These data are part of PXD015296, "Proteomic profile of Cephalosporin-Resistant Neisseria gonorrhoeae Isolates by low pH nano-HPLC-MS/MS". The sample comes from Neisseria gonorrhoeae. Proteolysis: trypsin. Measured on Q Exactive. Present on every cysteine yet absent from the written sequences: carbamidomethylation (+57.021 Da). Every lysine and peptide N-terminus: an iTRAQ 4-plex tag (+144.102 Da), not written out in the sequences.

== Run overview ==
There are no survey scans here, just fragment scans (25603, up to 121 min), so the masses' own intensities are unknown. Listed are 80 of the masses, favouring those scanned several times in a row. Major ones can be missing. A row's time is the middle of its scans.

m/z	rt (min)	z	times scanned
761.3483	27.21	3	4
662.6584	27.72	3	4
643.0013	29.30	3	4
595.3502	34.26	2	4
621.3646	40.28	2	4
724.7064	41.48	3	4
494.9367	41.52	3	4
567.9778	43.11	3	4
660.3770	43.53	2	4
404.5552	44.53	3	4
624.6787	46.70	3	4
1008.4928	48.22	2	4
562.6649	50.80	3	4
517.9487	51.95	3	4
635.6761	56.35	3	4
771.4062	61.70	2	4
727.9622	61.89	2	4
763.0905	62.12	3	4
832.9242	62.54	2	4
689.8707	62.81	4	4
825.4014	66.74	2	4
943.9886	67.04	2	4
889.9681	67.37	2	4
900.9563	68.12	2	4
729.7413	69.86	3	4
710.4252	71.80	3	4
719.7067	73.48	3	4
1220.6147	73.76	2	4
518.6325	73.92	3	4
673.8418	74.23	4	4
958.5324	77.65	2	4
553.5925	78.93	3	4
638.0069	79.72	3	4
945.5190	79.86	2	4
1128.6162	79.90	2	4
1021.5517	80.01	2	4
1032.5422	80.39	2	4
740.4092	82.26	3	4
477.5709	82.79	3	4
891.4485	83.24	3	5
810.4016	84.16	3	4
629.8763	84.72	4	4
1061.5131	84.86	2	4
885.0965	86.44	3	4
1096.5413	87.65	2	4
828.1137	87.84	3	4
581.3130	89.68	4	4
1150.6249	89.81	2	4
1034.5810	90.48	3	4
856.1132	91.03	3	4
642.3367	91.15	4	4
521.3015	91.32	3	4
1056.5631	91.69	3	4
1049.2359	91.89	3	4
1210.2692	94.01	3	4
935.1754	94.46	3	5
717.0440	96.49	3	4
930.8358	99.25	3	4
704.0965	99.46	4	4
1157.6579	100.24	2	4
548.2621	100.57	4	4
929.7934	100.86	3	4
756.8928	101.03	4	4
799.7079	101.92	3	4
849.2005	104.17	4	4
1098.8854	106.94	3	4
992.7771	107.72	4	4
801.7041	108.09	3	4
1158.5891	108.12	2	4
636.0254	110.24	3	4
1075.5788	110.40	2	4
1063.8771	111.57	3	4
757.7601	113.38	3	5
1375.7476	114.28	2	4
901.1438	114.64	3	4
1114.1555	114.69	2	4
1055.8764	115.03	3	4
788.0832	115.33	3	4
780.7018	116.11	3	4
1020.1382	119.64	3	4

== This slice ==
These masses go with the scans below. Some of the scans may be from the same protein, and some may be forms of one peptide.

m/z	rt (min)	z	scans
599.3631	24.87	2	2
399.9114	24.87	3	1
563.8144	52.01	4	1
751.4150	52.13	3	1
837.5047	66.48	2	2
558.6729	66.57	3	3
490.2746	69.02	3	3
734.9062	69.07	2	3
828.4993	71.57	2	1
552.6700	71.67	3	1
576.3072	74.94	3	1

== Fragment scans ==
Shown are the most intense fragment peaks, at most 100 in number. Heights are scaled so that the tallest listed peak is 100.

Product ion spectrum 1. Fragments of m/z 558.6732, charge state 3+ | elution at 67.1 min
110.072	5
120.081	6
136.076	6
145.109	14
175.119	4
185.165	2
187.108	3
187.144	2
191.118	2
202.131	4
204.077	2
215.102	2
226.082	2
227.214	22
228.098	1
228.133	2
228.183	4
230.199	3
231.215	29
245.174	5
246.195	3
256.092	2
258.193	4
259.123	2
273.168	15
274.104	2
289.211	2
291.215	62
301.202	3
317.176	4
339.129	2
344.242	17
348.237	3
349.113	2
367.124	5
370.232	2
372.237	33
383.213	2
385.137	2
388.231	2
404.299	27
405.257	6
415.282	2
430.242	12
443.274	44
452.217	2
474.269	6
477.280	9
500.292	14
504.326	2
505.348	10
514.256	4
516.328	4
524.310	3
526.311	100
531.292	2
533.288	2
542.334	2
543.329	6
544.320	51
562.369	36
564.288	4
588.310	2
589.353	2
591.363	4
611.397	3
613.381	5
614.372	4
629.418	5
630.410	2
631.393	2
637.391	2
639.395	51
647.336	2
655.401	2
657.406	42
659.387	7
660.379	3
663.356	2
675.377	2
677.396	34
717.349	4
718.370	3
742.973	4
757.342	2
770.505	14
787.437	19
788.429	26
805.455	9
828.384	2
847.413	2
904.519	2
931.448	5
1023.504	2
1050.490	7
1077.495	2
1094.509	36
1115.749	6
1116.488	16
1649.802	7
Interpretation: GAVATLLVQN(deam)GTLK, 0.99
Marked peaks: 526.311 is b5-H2O+, 291.215 is y1+, 544.320 is b5+, 639.395 is b6-H2O+, 443.274 is b4+, 657.406 is b6+, 562.369 is y4+, 677.396 is y5+, 372.237 is b3+, 404.299 is y2+, 788.429 is y6-NH3+, 787.437 is y6-H2O+, 344.242 is a3+, 273.168 is b2+, 145.109 is tag ion, 505.348 is y3+, 805.455 is y6+, 659.387 is y5-H2O+, 245.174 is a2+, 516.328 is a5+, 202.131 is b1+, 415.282 is a4+, 904.519 is y7+, 256.092 is internal N(deam)GT-H2O, 228.133 is internal VQ, 274.104 is internal N(deam)GT

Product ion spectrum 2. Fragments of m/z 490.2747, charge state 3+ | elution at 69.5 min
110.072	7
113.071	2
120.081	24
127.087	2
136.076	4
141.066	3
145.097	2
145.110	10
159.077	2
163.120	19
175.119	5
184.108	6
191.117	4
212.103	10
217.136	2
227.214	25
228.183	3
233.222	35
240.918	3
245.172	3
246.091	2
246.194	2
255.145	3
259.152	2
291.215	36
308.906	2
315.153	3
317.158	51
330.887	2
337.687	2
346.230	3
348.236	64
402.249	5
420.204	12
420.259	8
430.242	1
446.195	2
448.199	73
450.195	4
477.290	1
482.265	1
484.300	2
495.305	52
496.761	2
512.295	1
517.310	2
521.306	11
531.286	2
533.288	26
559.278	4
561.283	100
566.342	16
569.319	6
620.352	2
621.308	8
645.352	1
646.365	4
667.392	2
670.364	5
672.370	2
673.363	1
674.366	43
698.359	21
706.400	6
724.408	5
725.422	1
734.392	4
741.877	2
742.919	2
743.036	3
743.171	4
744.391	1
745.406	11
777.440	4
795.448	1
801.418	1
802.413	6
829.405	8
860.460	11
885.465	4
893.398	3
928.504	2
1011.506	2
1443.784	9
Interpretation: GDMLLAGTAFGK, 0.99
Marked peaks: 561.283 is b4+, 448.199 is b3+, 348.236 is y2+, 495.305 is y3+, 317.158 is b2+, 674.366 is b5+, 291.215 is y1+, 533.288 is a4+, 120.081 is imm(F), 566.342 is y4+, 420.204 is a3+, 745.406 is b6+, 145.110 is tag ion, 706.400 is y6-H2O+, 724.408 is y6+, 885.465 is b8-H2O+, 777.440 is y7-H2O+, 141.066 is internal GT-H2O, 667.392 is y5+, 159.077 is internal GT, 795.448 is y7+

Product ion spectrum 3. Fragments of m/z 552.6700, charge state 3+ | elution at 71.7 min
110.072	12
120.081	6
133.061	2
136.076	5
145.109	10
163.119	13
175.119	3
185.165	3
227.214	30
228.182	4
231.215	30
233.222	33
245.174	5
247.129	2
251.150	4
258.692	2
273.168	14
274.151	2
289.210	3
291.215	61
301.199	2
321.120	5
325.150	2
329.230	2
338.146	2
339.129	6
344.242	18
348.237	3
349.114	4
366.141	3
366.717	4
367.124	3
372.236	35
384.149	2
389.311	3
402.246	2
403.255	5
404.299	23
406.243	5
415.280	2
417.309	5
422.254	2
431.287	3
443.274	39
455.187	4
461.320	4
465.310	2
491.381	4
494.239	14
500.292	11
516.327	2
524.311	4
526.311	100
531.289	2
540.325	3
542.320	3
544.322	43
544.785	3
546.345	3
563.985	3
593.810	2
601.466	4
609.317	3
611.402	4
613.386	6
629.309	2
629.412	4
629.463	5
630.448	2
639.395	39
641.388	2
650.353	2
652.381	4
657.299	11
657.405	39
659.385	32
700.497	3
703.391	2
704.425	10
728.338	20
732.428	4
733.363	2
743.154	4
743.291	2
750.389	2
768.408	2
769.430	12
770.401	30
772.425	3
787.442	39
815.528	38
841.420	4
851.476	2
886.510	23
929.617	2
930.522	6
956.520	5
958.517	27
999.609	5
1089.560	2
Relative to scan 1, this peptide measures about 18.01 Da lighter. Recurring here: scan 1's b2+, b3+, b4+, b5+, b6+, y1+ and y2+. Moved by the same mass: scan 1's y5+ to 659.385, y6+ to 787.442, y7+ to 886.510.
Interpretation: GAVATLLVQN(-nh3)GTLK, 0.70
Marked peaks: 526.311 is b5-H2O+, 291.215 is y1+, 544.322 is b5+, 639.395 is b6-H2O+, 657.405 is b6+, 443.274 is b4+, 787.442 is y6+, 372.236 is b3+, 659.385 is y5+, 404.299 is y2+, 886.510 is y7+, 344.242 is a3+, 273.168 is b2+, 769.430 is y6-H2O+, 145.109 is tag ion, 245.174 is a2+, 629.412 is a6+, 415.280 is a4+, 516.327 is a5+, 325.150 is internal VQN(-nh3), 384.149 is internal QN(-nh3)GT

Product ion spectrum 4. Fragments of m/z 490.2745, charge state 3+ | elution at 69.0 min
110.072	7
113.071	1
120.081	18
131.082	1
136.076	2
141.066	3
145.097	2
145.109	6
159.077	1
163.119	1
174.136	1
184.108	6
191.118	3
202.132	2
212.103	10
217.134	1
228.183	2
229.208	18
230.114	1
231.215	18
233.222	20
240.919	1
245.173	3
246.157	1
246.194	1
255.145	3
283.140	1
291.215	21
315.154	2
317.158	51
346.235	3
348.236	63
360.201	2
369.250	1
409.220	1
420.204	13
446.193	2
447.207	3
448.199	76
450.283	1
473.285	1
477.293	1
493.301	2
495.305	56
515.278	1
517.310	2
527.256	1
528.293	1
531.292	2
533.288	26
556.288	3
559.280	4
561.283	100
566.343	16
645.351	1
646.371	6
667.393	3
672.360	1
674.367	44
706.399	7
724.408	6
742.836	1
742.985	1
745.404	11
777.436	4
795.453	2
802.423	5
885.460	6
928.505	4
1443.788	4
The same precursor as scan 2. Shared peaks include scan 2's b6+, y1+, y2+, y3+, y4+, y5+, y6+ and y7+.
Interpretation: GDMLLAGTAFGK, 0.99
Marked peaks: 561.283 is b4+, 448.199 is b3+, 348.236 is y2+, 495.305 is y3+, 317.158 is b2+, 674.367 is b5+, 533.288 is a4+, 291.215 is y1+, 120.081 is imm(F), 566.343 is y4+, 420.204 is a3+, 745.404 is b6+, 212.103 is internal AGT-H2O, 706.399 is y6-H2O+, 145.109 is tag ion, 646.371 is a5+, 885.460 is b8-H2O+, 724.408 is y6+, 802.423 is b7+, 777.436 is y7-H2O+, 141.066 is internal GT-H2O, 667.393 is y5+, 795.453 is y7+, 202.132 is b1+, 230.114 is internal AGT, 159.077 is internal GT, 477.293 is y3-H2O+, 131.082 is internal GT-CO, 174.136 is a1+

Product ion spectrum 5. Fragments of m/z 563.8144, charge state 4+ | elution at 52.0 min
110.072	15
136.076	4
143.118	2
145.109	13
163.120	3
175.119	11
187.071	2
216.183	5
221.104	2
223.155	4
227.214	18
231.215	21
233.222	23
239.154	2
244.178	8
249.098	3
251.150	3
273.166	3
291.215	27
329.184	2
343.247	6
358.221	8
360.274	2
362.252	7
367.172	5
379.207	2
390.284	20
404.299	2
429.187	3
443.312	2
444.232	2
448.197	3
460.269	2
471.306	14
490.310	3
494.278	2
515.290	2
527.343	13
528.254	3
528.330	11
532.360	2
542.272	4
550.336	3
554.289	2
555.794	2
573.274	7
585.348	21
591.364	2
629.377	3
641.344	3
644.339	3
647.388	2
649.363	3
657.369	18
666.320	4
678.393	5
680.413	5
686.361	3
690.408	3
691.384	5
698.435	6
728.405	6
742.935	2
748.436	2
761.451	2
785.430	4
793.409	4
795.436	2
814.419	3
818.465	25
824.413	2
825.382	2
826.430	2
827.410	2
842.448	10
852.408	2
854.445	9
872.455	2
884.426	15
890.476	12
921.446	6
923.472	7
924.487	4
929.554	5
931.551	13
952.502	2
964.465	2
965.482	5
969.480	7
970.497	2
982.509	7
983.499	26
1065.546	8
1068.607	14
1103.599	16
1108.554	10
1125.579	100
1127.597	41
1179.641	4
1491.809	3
Interpretation: VVQGEAGGITQHIGAYHVK, 0.99
Marked peaks: 291.215 is y1+, 818.465 is y6+, 390.284 is y2+, 657.369 is b5+, 110.072 is imm(H), 471.306 is b3+, 1068.607 is y8+, 931.551 is y7+, 145.109 is tag ion, 527.343 is y3+, 528.330 is b4+, 842.448 is b8+, 854.445 is b16-H2O++, 244.178 is b1+, 923.472 is b17-NH3++, 343.247 is b2+, 728.405 is b6+, 216.183 is a1+, 367.172 is internal TQH, 785.430 is b7+, 1179.641 is y9-NH3+, 136.076 is imm(Y), 629.377 is a5+, 690.408 is y4+, 649.363 is y10++, 429.187 is internal GAYH, 1491.809 is b14+, 443.312 is a3+, 761.451 is y5+, 379.207 is internal QHI, 329.184 is internal GGIT

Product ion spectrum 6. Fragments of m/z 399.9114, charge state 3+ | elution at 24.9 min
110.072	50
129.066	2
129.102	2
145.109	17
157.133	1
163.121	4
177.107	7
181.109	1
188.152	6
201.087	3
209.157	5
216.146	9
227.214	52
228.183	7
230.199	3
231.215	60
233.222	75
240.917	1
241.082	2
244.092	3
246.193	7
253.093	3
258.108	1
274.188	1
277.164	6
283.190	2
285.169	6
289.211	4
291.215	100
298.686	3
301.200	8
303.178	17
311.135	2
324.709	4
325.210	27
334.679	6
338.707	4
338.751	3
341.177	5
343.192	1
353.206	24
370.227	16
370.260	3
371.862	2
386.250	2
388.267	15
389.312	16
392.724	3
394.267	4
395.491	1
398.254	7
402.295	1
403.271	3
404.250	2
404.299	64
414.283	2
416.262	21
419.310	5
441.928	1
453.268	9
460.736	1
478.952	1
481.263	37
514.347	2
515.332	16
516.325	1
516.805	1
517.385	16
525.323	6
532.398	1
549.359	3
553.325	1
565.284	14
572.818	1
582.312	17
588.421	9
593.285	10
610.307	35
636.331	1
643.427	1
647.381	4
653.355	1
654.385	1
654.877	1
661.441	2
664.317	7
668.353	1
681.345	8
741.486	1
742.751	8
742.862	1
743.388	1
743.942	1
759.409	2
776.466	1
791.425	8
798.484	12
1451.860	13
Interpretation: AHQEALLK, 0.99
Marked peaks: 291.215 is y1+, 404.299 is y2+, 110.072 is imm(H), 481.263 is b3+, 610.307 is b4+, 325.210 is a2+, 353.206 is b2+, 582.312 is a4+, 145.109 is tag ion, 517.385 is y3+, 593.285 is b4-NH3+, 453.268 is a3+, 216.146 is b1+, 588.421 is y4+, 681.345 is b5+, 664.317 is b5-NH3+, 177.107 is b2++, 188.152 is a1+, 341.177 is b5++, 201.087 is internal EA, 274.188 is y1-NH3+, 258.108 is internal QE
Probable second peptide in the scan: ASIHDQIK (3+, m/z 400.57): 303.178 is b2+, 416.262 is b3+, 553.325 is b4+, 647.381 is y4+, 668.353 is b5+

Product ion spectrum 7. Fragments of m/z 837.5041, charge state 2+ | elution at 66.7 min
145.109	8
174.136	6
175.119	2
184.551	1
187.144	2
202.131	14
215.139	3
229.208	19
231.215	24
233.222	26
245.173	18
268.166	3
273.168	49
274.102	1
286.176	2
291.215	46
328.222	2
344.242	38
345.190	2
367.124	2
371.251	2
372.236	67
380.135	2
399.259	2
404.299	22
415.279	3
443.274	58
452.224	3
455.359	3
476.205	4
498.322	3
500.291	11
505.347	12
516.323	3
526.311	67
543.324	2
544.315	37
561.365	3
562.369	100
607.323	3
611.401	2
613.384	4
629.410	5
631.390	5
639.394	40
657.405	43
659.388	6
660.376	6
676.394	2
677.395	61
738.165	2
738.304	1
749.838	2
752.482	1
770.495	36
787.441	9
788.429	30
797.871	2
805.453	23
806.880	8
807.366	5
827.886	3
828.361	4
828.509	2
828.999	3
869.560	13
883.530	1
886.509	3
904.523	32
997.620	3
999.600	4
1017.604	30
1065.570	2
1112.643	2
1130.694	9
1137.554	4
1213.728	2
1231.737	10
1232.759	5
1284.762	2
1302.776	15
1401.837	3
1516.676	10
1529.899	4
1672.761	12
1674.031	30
Same neutral mass as scan 1, in a different charge state and at about the same time. The peaks in common include that scan's b6+, y1+, y2+, y3+, y4+, y5+, y6+ and y7+.
Interpretation: GAVATLLVQN(deam)GTLK, 0.99
Marked peaks: 562.369 is y4+, 526.311 is b5-H2O+, 372.236 is b3+, 677.395 is y5+, 443.274 is b4+, 273.168 is b2+, 291.215 is y1+, 657.405 is b6+, 639.394 is b6-H2O+, 344.242 is a3+, 770.495 is b7+, 904.523 is y7+, 788.429 is y6-NH3+, 1017.604 is y8+, 805.453 is y6+, 404.299 is y2+, 245.173 is a2+, 1302.776 is y11+, 202.131 is b1+, 869.560 is b8+, 505.347 is y3+, 1231.737 is y10+, 1130.694 is y9+, 787.441 is y6-H2O+, 145.109 is tag ion, 659.388 is y5-H2O+, 174.136 is a1+, 629.410 is a6+, 999.600 is y8-H2O+, 828.999 is p-NH3++, 415.279 is a4+, 215.139 is internal TL, 1401.837 is y12+, 997.620 is b9+, 268.166 is internal ATL-H2O, 886.509 is y7-H2O+, 286.176 is internal ATL, 1112.643 is b10+, 187.144 is internal TL-CO, 328.222 is internal TLL, 1213.728 is y10-H2O+, 399.259 is internal ATLL, 1284.762 is y11-H2O+, 274.102 is internal N(deam)GT, 752.482 is b7-H2O+

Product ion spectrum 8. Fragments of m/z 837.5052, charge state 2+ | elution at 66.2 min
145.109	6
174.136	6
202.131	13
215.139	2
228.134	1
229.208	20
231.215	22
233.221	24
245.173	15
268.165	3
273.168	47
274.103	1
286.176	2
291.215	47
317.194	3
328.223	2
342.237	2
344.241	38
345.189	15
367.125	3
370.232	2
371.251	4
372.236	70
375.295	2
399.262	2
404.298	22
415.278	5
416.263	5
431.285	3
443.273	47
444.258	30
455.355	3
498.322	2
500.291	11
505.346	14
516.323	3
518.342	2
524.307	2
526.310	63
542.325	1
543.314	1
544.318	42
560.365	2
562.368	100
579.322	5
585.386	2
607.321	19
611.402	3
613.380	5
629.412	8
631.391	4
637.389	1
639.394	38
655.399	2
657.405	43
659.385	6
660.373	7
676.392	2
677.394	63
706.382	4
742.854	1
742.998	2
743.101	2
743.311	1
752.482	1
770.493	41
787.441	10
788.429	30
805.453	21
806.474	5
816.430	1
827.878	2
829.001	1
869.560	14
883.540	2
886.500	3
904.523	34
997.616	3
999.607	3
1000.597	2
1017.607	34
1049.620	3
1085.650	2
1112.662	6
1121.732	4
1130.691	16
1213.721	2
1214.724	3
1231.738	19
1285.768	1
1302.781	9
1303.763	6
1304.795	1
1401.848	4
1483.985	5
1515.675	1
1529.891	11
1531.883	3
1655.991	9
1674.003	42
Same neutral mass as scan 1, at another charge. Shared peaks include scan 1's b6+, y1+, y2+, y3+, y4+, y5+, y6+ and y7+.
Interpretation: GAVATLLVQN(deam)GTLK, 0.99
Marked peaks: 562.368 is y4+, 372.236 is b3+, 526.310 is b5-H2O+, 677.394 is y5+, 273.168 is b2+, 443.273 is b4+, 291.215 is y1+, 657.405 is b6+, 544.318 is b5+, 1674.003 is p+, 770.493 is b7+, 344.241 is a3+, 639.394 is b6-H2O+, 904.523 is y7+, 1017.607 is y8+, 788.429 is y6-NH3+, 404.298 is y2+, 805.453 is y6+, 1231.738 is y10+, 1130.691 is y9+, 245.173 is a2+, 869.560 is b8+, 505.346 is y3+, 202.131 is b1+, 787.441 is y6-H2O+, 1302.781 is y11+, 629.412 is a6+, 660.373 is y5-NH3+, 659.385 is y5-H2O+, 145.109 is tag ion, 174.136 is a1+, 415.278 is a4+, 1401.848 is y12+, 516.323 is a5+, 268.165 is internal ATL-H2O, 1214.724 is y10-H2O+ iso1, 997.616 is b9+, 1213.721 is y10-H2O+, 399.262 is internal ATLL, 215.139 is internal TL, 328.223 is internal TLL, 286.176 is internal ATL, 274.103 is internal N(deam)GT, 228.134 is internal VQ, 752.482 is b7-H2O+

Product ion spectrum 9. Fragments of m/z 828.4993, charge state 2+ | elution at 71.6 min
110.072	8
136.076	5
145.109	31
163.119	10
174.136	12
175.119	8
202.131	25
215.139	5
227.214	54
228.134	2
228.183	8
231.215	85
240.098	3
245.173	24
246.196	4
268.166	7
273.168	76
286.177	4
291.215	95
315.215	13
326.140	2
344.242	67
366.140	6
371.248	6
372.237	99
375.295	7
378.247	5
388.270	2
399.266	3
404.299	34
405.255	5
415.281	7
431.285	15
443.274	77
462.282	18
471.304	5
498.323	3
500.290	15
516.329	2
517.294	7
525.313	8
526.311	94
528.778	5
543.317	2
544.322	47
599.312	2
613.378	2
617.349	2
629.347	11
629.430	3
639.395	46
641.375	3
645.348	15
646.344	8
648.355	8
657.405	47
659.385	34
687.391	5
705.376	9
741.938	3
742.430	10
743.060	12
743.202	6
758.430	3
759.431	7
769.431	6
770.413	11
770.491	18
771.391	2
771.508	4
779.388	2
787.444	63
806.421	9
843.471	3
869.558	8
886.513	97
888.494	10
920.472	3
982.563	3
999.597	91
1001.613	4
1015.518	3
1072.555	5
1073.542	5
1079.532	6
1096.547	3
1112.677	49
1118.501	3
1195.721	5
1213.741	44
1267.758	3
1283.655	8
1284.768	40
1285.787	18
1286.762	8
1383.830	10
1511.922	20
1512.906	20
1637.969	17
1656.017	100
Compared with scan 7, this peptide measures about 18.01 Da lighter. Shared peaks include that scan's b2+, b3+, b4+, b6+, b7+, b8+, y1+ and y2+. Moved by the same mass: that scan's y5+ to 659.385, y6+ to 787.444, y7+ to 886.513, y8+ to 999.597, y9+ to 1112.677.
Interpretation: GAVATLLVQN(-nh3)GTLK, 0.70
Marked peaks: 372.237 is b3+, 886.513 is y7+, 291.215 is y1+, 526.311 is b5-H2O+, 999.597 is y8+, 443.274 is b4+, 273.168 is b2+, 344.242 is a3+, 787.444 is y6+, 1112.677 is y9+, 544.322 is b5+, 657.405 is b6+, 639.395 is b6-H2O+, 1284.768 is y11+, 404.299 is y2+, 659.385 is y5+, 145.109 is tag ion, 202.131 is b1+, 245.173 is a2+, 770.491 is b7+, 174.136 is a1+, 770.413 is y6-NH3+, 1383.830 is y12+, 869.558 is b8+, 268.166 is internal ATL-H2O, 415.281 is a4+, 769.431 is y6-H2O+, 215.139 is internal TL, 1195.721 is y10-H2O+, 286.177 is internal ATL, 982.563 is y8-NH3+, 641.375 is y5-H2O+, 516.329 is a5+, 228.134 is internal VQ

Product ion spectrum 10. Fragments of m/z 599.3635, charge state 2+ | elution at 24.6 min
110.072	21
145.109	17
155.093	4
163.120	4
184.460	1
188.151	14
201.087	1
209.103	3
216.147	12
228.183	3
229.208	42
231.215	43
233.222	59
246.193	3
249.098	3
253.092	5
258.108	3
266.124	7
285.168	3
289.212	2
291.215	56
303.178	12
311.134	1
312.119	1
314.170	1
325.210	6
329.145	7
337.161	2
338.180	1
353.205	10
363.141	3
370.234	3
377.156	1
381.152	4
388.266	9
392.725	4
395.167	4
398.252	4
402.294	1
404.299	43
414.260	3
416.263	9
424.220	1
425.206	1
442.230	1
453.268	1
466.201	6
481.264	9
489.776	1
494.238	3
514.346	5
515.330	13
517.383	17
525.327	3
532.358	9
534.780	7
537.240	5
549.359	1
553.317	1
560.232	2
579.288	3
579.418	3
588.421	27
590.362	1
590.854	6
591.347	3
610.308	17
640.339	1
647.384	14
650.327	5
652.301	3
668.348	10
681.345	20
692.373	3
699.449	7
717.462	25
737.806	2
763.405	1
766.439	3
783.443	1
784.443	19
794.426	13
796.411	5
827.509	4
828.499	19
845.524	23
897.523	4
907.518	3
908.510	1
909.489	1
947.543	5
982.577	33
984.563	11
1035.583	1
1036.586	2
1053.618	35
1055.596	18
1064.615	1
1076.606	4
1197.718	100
Same neutral mass as scan 6, in a different charge state and at about the same time. The peaks in common include scan 6's b2+, b3+, b4+, b5+, y1+, y2+, y3+ and y4+.
Interpretation: AHQEALLK, 0.99
Marked peaks: 1197.718 is p+, 291.215 is y1+, 404.299 is y2+, 982.577 is y7+, 588.421 is y4+, 717.462 is y5+, 845.524 is y6+, 110.072 is imm(H), 681.345 is b5+, 828.499 is y6-NH3+, 610.308 is b4+, 145.109 is tag ion, 517.383 is y3+, 188.151 is a1+, 794.426 is b6+, 216.147 is b1+, 353.205 is b2+, 481.264 is b3+, 329.145 is internal QEA, 699.449 is y5-H2O+, 590.854 is p-NH3++, 466.201 is internal HQEA, 325.210 is a2+, 827.509 is y6-H2O+, 395.167 is internal HQE, 907.518 is b7+, 414.260 is y6-H2O++, 314.170 is internal EAL, 453.268 is a3+, 311.134 is internal QEA-H2O, 590.362 is p-H2O++, 442.230 is internal QEAL, 377.156 is internal HQE-H2O
Probable second peptide in the scan: ASIHDQIK (2+, m/z 600.35): 303.178 is b2+, 416.263 is b3+, 532.358 is y3+, 647.384 is y4+, 668.348 is b5+, 784.443 is y5+, 796.411 is b6+, 897.523 is y6+, 909.489 is b7+, 984.563 is y7+

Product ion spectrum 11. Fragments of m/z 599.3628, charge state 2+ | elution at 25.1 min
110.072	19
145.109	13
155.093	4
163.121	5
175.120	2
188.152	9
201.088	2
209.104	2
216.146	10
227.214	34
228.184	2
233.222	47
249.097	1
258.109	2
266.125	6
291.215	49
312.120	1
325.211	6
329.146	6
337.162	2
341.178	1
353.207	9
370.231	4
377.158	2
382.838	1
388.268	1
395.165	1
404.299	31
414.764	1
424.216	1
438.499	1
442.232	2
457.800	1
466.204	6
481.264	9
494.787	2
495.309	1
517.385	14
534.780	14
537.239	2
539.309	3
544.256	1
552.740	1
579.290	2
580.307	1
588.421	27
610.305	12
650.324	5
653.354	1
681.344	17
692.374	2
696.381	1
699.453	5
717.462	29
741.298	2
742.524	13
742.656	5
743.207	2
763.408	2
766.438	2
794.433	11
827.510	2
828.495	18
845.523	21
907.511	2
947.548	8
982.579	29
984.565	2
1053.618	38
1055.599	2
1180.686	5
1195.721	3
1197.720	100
The same neutral mass as scan 6, in a different charge state and at about the same time. Shared peaks include that scan's b3+, b4+, b5+, b5++, y1+, y2+, y3+ and y4+.
Interpretation: AHQEALLK, 0.99
Marked peaks: 1197.720 is p+, 291.215 is y1+, 404.299 is y2+, 982.579 is y7+, 717.462 is y5+, 588.421 is y4+, 845.523 is y6+, 110.072 is imm(H), 828.495 is y6-NH3+, 681.344 is b5+, 517.385 is y3+, 145.109 is tag ion, 610.305 is b4+, 794.433 is b6+, 216.146 is b1+, 188.152 is a1+, 353.207 is b2+, 481.264 is b3+, 466.204 is internal HQEA, 329.146 is internal QEA, 266.125 is internal HQ, 325.211 is a2+, 699.453 is y5-H2O+, 766.438 is a6+, 377.158 is internal HQE-H2O, 201.088 is internal EA, 827.510 is y6-H2O+, 907.511 is b7+, 442.232 is internal QEAL, 258.109 is internal QE, 341.178 is b5++, 395.165 is internal HQE

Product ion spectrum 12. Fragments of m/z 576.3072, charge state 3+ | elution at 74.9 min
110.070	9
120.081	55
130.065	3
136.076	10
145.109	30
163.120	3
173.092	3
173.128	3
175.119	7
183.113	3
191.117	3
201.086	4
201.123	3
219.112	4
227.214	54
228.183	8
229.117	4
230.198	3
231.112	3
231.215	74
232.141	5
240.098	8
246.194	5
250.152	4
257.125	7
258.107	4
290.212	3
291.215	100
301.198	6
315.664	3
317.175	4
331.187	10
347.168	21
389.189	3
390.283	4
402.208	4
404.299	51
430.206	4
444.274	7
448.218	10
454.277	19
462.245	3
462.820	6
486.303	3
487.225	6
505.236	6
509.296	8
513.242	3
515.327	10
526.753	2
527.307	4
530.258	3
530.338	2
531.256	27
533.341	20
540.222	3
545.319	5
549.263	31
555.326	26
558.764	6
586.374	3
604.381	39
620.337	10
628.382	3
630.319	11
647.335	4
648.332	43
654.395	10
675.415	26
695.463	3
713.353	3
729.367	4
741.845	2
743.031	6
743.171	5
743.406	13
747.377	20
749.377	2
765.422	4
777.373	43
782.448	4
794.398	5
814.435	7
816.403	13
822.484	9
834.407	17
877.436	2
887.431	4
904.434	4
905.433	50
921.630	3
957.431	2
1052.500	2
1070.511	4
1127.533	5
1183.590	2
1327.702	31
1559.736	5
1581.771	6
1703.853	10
Interpretation: SN(deam)TTVEQFAAELK, 0.99
Marked peaks: 291.215 is y1+, 120.081 is imm(F), 404.299 is y2+, 905.433 is b7+, 648.332 is b5+, 777.373 is b6+, 604.381 is y4+, 549.263 is b4+, 145.109 is tag ion, 531.256 is b4-H2O+, 675.415 is y5+, 347.168 is b2+, 533.341 is y3+, 630.319 is b5-H2O+, 448.218 is b3+, 515.327 is y3-H2O+, 620.337 is a5+, 822.484 is y6+, 240.098 is internal EQ-H2O, 232.141 is b1+, 258.107 is internal EQ, 219.112 is internal FA, 887.431 is b7-H2O+, 229.117 is internal VE, 201.086 is internal AE, 430.206 is b3-H2O+, 173.092 is internal AE-CO, 173.128 is internal TV-CO, 201.123 is internal TV, 191.117 is internal FA-CO, 183.113 is internal TV-H2O, 586.374 is y4-H2O+, 749.377 is a6+, 877.436 is a7+, 1052.500 is b8+

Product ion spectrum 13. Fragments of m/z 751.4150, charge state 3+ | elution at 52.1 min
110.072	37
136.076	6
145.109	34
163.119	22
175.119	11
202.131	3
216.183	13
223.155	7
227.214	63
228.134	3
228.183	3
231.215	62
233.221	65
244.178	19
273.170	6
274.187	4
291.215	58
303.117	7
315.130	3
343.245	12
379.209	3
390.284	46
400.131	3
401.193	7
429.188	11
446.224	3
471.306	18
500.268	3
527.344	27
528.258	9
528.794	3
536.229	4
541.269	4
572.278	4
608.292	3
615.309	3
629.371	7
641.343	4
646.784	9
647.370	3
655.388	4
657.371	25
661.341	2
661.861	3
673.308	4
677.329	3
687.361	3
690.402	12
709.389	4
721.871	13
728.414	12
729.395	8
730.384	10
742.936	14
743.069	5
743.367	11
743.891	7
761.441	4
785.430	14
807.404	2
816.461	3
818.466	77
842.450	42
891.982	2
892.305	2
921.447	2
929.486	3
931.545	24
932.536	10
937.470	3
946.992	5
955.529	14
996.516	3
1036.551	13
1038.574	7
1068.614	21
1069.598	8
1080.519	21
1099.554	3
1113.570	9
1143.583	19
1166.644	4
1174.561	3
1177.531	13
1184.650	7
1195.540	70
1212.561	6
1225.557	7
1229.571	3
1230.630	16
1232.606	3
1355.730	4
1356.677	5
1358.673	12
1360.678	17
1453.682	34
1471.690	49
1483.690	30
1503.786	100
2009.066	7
The same neutral mass as scan 5, in a different charge state and at about the same time. Shared peaks include scan 5's y1+, y2+, y3+, y4+, y5+, y6+, y7+ and y8+.
Interpretation: VVQGEAGGITQHIGAYHVK, 0.99
Marked peaks: 818.466 is y6+, 291.215 is y1+, 390.284 is y2+, 842.450 is b8+, 110.072 is imm(H), 145.109 is tag ion, 527.344 is y3+, 657.371 is b5+, 931.545 is y7+, 1068.614 is y8+, 244.178 is b1+, 471.306 is b3+, 955.529 is b9+, 785.430 is b7+, 216.183 is a1+, 728.414 is b6+, 343.245 is b2+, 690.402 is y4+, 429.188 is internal GAYH, 1184.650 is b11+, 2009.066 is y18+, 629.371 is a5+, 1038.574 is b10-H2O+, 136.076 is imm(Y), 946.992 is y17-NH3++, 1166.644 is b11-H2O+, 761.441 is y5+, 709.389 is b13-NH3++, 274.187 is y1-NH3+, 996.516 is y18-NH3++, 379.209 is internal QHI, 228.134 is internal GGI, 315.130 is internal QGE

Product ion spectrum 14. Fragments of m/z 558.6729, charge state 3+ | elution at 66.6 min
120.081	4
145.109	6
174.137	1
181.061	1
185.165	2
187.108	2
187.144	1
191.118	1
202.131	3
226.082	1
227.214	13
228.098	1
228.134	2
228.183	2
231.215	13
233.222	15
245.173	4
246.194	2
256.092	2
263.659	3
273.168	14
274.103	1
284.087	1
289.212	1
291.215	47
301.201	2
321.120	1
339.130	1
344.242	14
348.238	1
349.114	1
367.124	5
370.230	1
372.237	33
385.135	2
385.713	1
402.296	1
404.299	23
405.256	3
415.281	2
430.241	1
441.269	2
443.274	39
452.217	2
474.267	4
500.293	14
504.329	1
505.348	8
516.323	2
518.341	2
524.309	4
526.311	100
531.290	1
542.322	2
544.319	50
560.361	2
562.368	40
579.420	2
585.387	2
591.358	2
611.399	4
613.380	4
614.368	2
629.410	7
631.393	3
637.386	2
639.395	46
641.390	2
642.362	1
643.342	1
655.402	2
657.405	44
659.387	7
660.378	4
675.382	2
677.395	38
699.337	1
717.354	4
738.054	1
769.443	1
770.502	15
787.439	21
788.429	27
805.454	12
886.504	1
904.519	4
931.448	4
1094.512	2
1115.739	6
The same precursor as scan 1. Shared peaks include scan 1's b6+, y1+, y2+, y3+, y4+, y5+, y6+ and y7+.
Interpretation: GAVATLLVQN(deam)GTLK, 0.99
Marked peaks: 526.311 is b5-H2O+, 544.319 is b5+, 291.215 is y1+, 639.395 is b6-H2O+, 657.405 is b6+, 562.368 is y4+, 443.274 is b4+, 677.395 is y5+, 372.237 is b3+, 788.429 is y6-NH3+, 404.299 is y2+, 787.439 is y6-H2O+, 344.242 is a3+, 273.168 is b2+, 805.454 is y6+, 505.348 is y3+, 629.410 is a6+, 659.387 is y5-H2O+, 145.109 is tag ion, 904.519 is y7+, 245.173 is a2+, 202.131 is b1+, 516.323 is a5+, 415.281 is a4+, 256.092 is internal N(deam)GT-H2O, 228.134 is internal VQ, 886.504 is y7-H2O+, 274.103 is internal N(deam)GT, 174.137 is a1+

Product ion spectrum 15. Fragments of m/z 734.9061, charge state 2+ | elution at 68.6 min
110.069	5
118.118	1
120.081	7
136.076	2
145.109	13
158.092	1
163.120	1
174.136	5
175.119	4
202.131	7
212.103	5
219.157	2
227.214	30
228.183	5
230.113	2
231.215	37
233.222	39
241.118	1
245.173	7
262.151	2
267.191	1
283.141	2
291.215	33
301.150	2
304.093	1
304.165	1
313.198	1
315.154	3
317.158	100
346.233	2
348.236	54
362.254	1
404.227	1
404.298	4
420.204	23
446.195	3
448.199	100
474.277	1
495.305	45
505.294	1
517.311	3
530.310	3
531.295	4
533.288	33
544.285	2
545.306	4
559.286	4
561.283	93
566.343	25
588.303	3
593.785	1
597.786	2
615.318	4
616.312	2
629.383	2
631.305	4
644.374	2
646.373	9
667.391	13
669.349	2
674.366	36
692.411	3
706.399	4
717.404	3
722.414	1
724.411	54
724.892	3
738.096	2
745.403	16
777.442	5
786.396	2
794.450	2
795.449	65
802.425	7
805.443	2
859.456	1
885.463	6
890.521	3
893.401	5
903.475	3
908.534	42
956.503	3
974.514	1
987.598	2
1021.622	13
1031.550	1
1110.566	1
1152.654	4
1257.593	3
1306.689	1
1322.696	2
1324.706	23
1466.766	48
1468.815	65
The same neutral mass as scan 4, at another charge and at about the same time. Recurring here: that scan's b7+, y1+, y2+, y3+, y4+, y5+, y6+ and y7+.
Interpretation: GDMLLAGTAFGK, 0.99
Marked peaks: 317.158 is b2+, 448.199 is b3+, 561.283 is b4+, 1468.815 is p+, 795.449 is y7+, 348.236 is y2+, 724.411 is y6+, 495.305 is y3+, 908.534 is y8+, 674.366 is b5+, 533.288 is a4+, 291.215 is y1+, 566.343 is y4+, 420.204 is a3+, 745.403 is b6+, 1021.622 is y9+, 667.391 is y5+, 145.109 is tag ion, 646.373 is a5+, 120.081 is imm(F), 802.425 is b7+, 202.131 is b1+, 885.463 is b8-H2O+, 174.136 is a1+, 212.103 is internal AGT-H2O, 777.442 is y7-H2O+, 706.399 is y6-H2O+, 1152.654 is y10+, 956.503 is b9-H2O+, 890.521 is y8-H2O+, 903.475 is b8+, 717.404 is a6+, 230.113 is internal AGT, 301.150 is internal AGTA, 974.514 is b9+

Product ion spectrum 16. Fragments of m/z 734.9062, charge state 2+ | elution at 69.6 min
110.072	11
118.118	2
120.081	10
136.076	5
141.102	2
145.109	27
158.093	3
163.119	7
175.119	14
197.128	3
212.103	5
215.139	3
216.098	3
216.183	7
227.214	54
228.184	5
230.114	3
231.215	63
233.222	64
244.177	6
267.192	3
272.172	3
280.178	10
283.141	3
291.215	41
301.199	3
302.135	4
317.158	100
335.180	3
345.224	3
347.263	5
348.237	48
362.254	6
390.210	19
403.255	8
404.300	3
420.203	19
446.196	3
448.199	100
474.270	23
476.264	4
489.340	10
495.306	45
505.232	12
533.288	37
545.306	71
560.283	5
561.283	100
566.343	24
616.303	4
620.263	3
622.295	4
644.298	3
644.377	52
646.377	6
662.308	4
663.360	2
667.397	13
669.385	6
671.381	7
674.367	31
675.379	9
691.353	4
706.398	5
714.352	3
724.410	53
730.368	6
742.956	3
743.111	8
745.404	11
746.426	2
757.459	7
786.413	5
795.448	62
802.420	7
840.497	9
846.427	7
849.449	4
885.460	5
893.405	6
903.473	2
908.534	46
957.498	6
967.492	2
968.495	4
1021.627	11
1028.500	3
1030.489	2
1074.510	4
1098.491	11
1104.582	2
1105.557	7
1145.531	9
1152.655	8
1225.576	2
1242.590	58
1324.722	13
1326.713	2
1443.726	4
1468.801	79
Same precursor as scan 15. Shared peaks include scan 15's y1+, y2+, y3+, y4+, y6+, y7+, y8+ and y10+.
Interpretation: GDMLLAGTAFGK, 0.99
Marked peaks: 448.199 is b3+, 561.283 is b4+, 317.158 is b2+, 1468.801 is p+, 795.448 is y7+, 724.410 is y6+, 348.237 is y2+, 908.534 is y8+, 495.306 is y3+, 291.215 is y1+, 533.288 is a4+, 674.367 is b5+, 145.109 is tag ion, 566.343 is y4+, 420.203 is a3+, 745.404 is b6+, 120.081 is imm(F), 1152.655 is y10+, 802.420 is b7+, 885.460 is b8-H2O+, 706.398 is y6-H2O+, 212.103 is internal AGT-H2O, 230.114 is internal AGT, 903.473 is b8+

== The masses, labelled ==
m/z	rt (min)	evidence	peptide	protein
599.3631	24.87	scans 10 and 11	AHQEALLK	infB
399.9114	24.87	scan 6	AHQEALLK	infB
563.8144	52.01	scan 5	VVQGEAGGITQHIGAYHVK	infB
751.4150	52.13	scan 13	VVQGEAGGITQHIGAYHVK	infB
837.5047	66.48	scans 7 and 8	GAVATLLVQN(deam)GTLK	infB
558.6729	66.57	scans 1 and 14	GAVATLLVQN(deam)GTLK	infB
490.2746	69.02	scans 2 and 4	GDMLLAGTAFGK	infB
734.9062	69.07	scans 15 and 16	GDMLLAGTAFGK	infB
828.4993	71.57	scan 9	GAVATLLVQN(-nh3)GTLK (uncertain)	infB, if the peptide is right
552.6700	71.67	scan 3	GAVATLLVQN(-nh3)GTLK (uncertain)	infB, if the peptide is right
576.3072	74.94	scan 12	SN(deam)TTVEQFAAELK	infB

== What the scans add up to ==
- Scans 1, 2, 4, 5, 6, 7, 8, 10, 11, 12, 13, 14, 15 and 16: 5 peptides of Translation initiation factor IF-2 (infB, Q5F797). These scans cover residues 2-14, 231-238, 470-488, 633-646 and 648-659 of its 943 residues. Scans 3 and 9 may belong here too.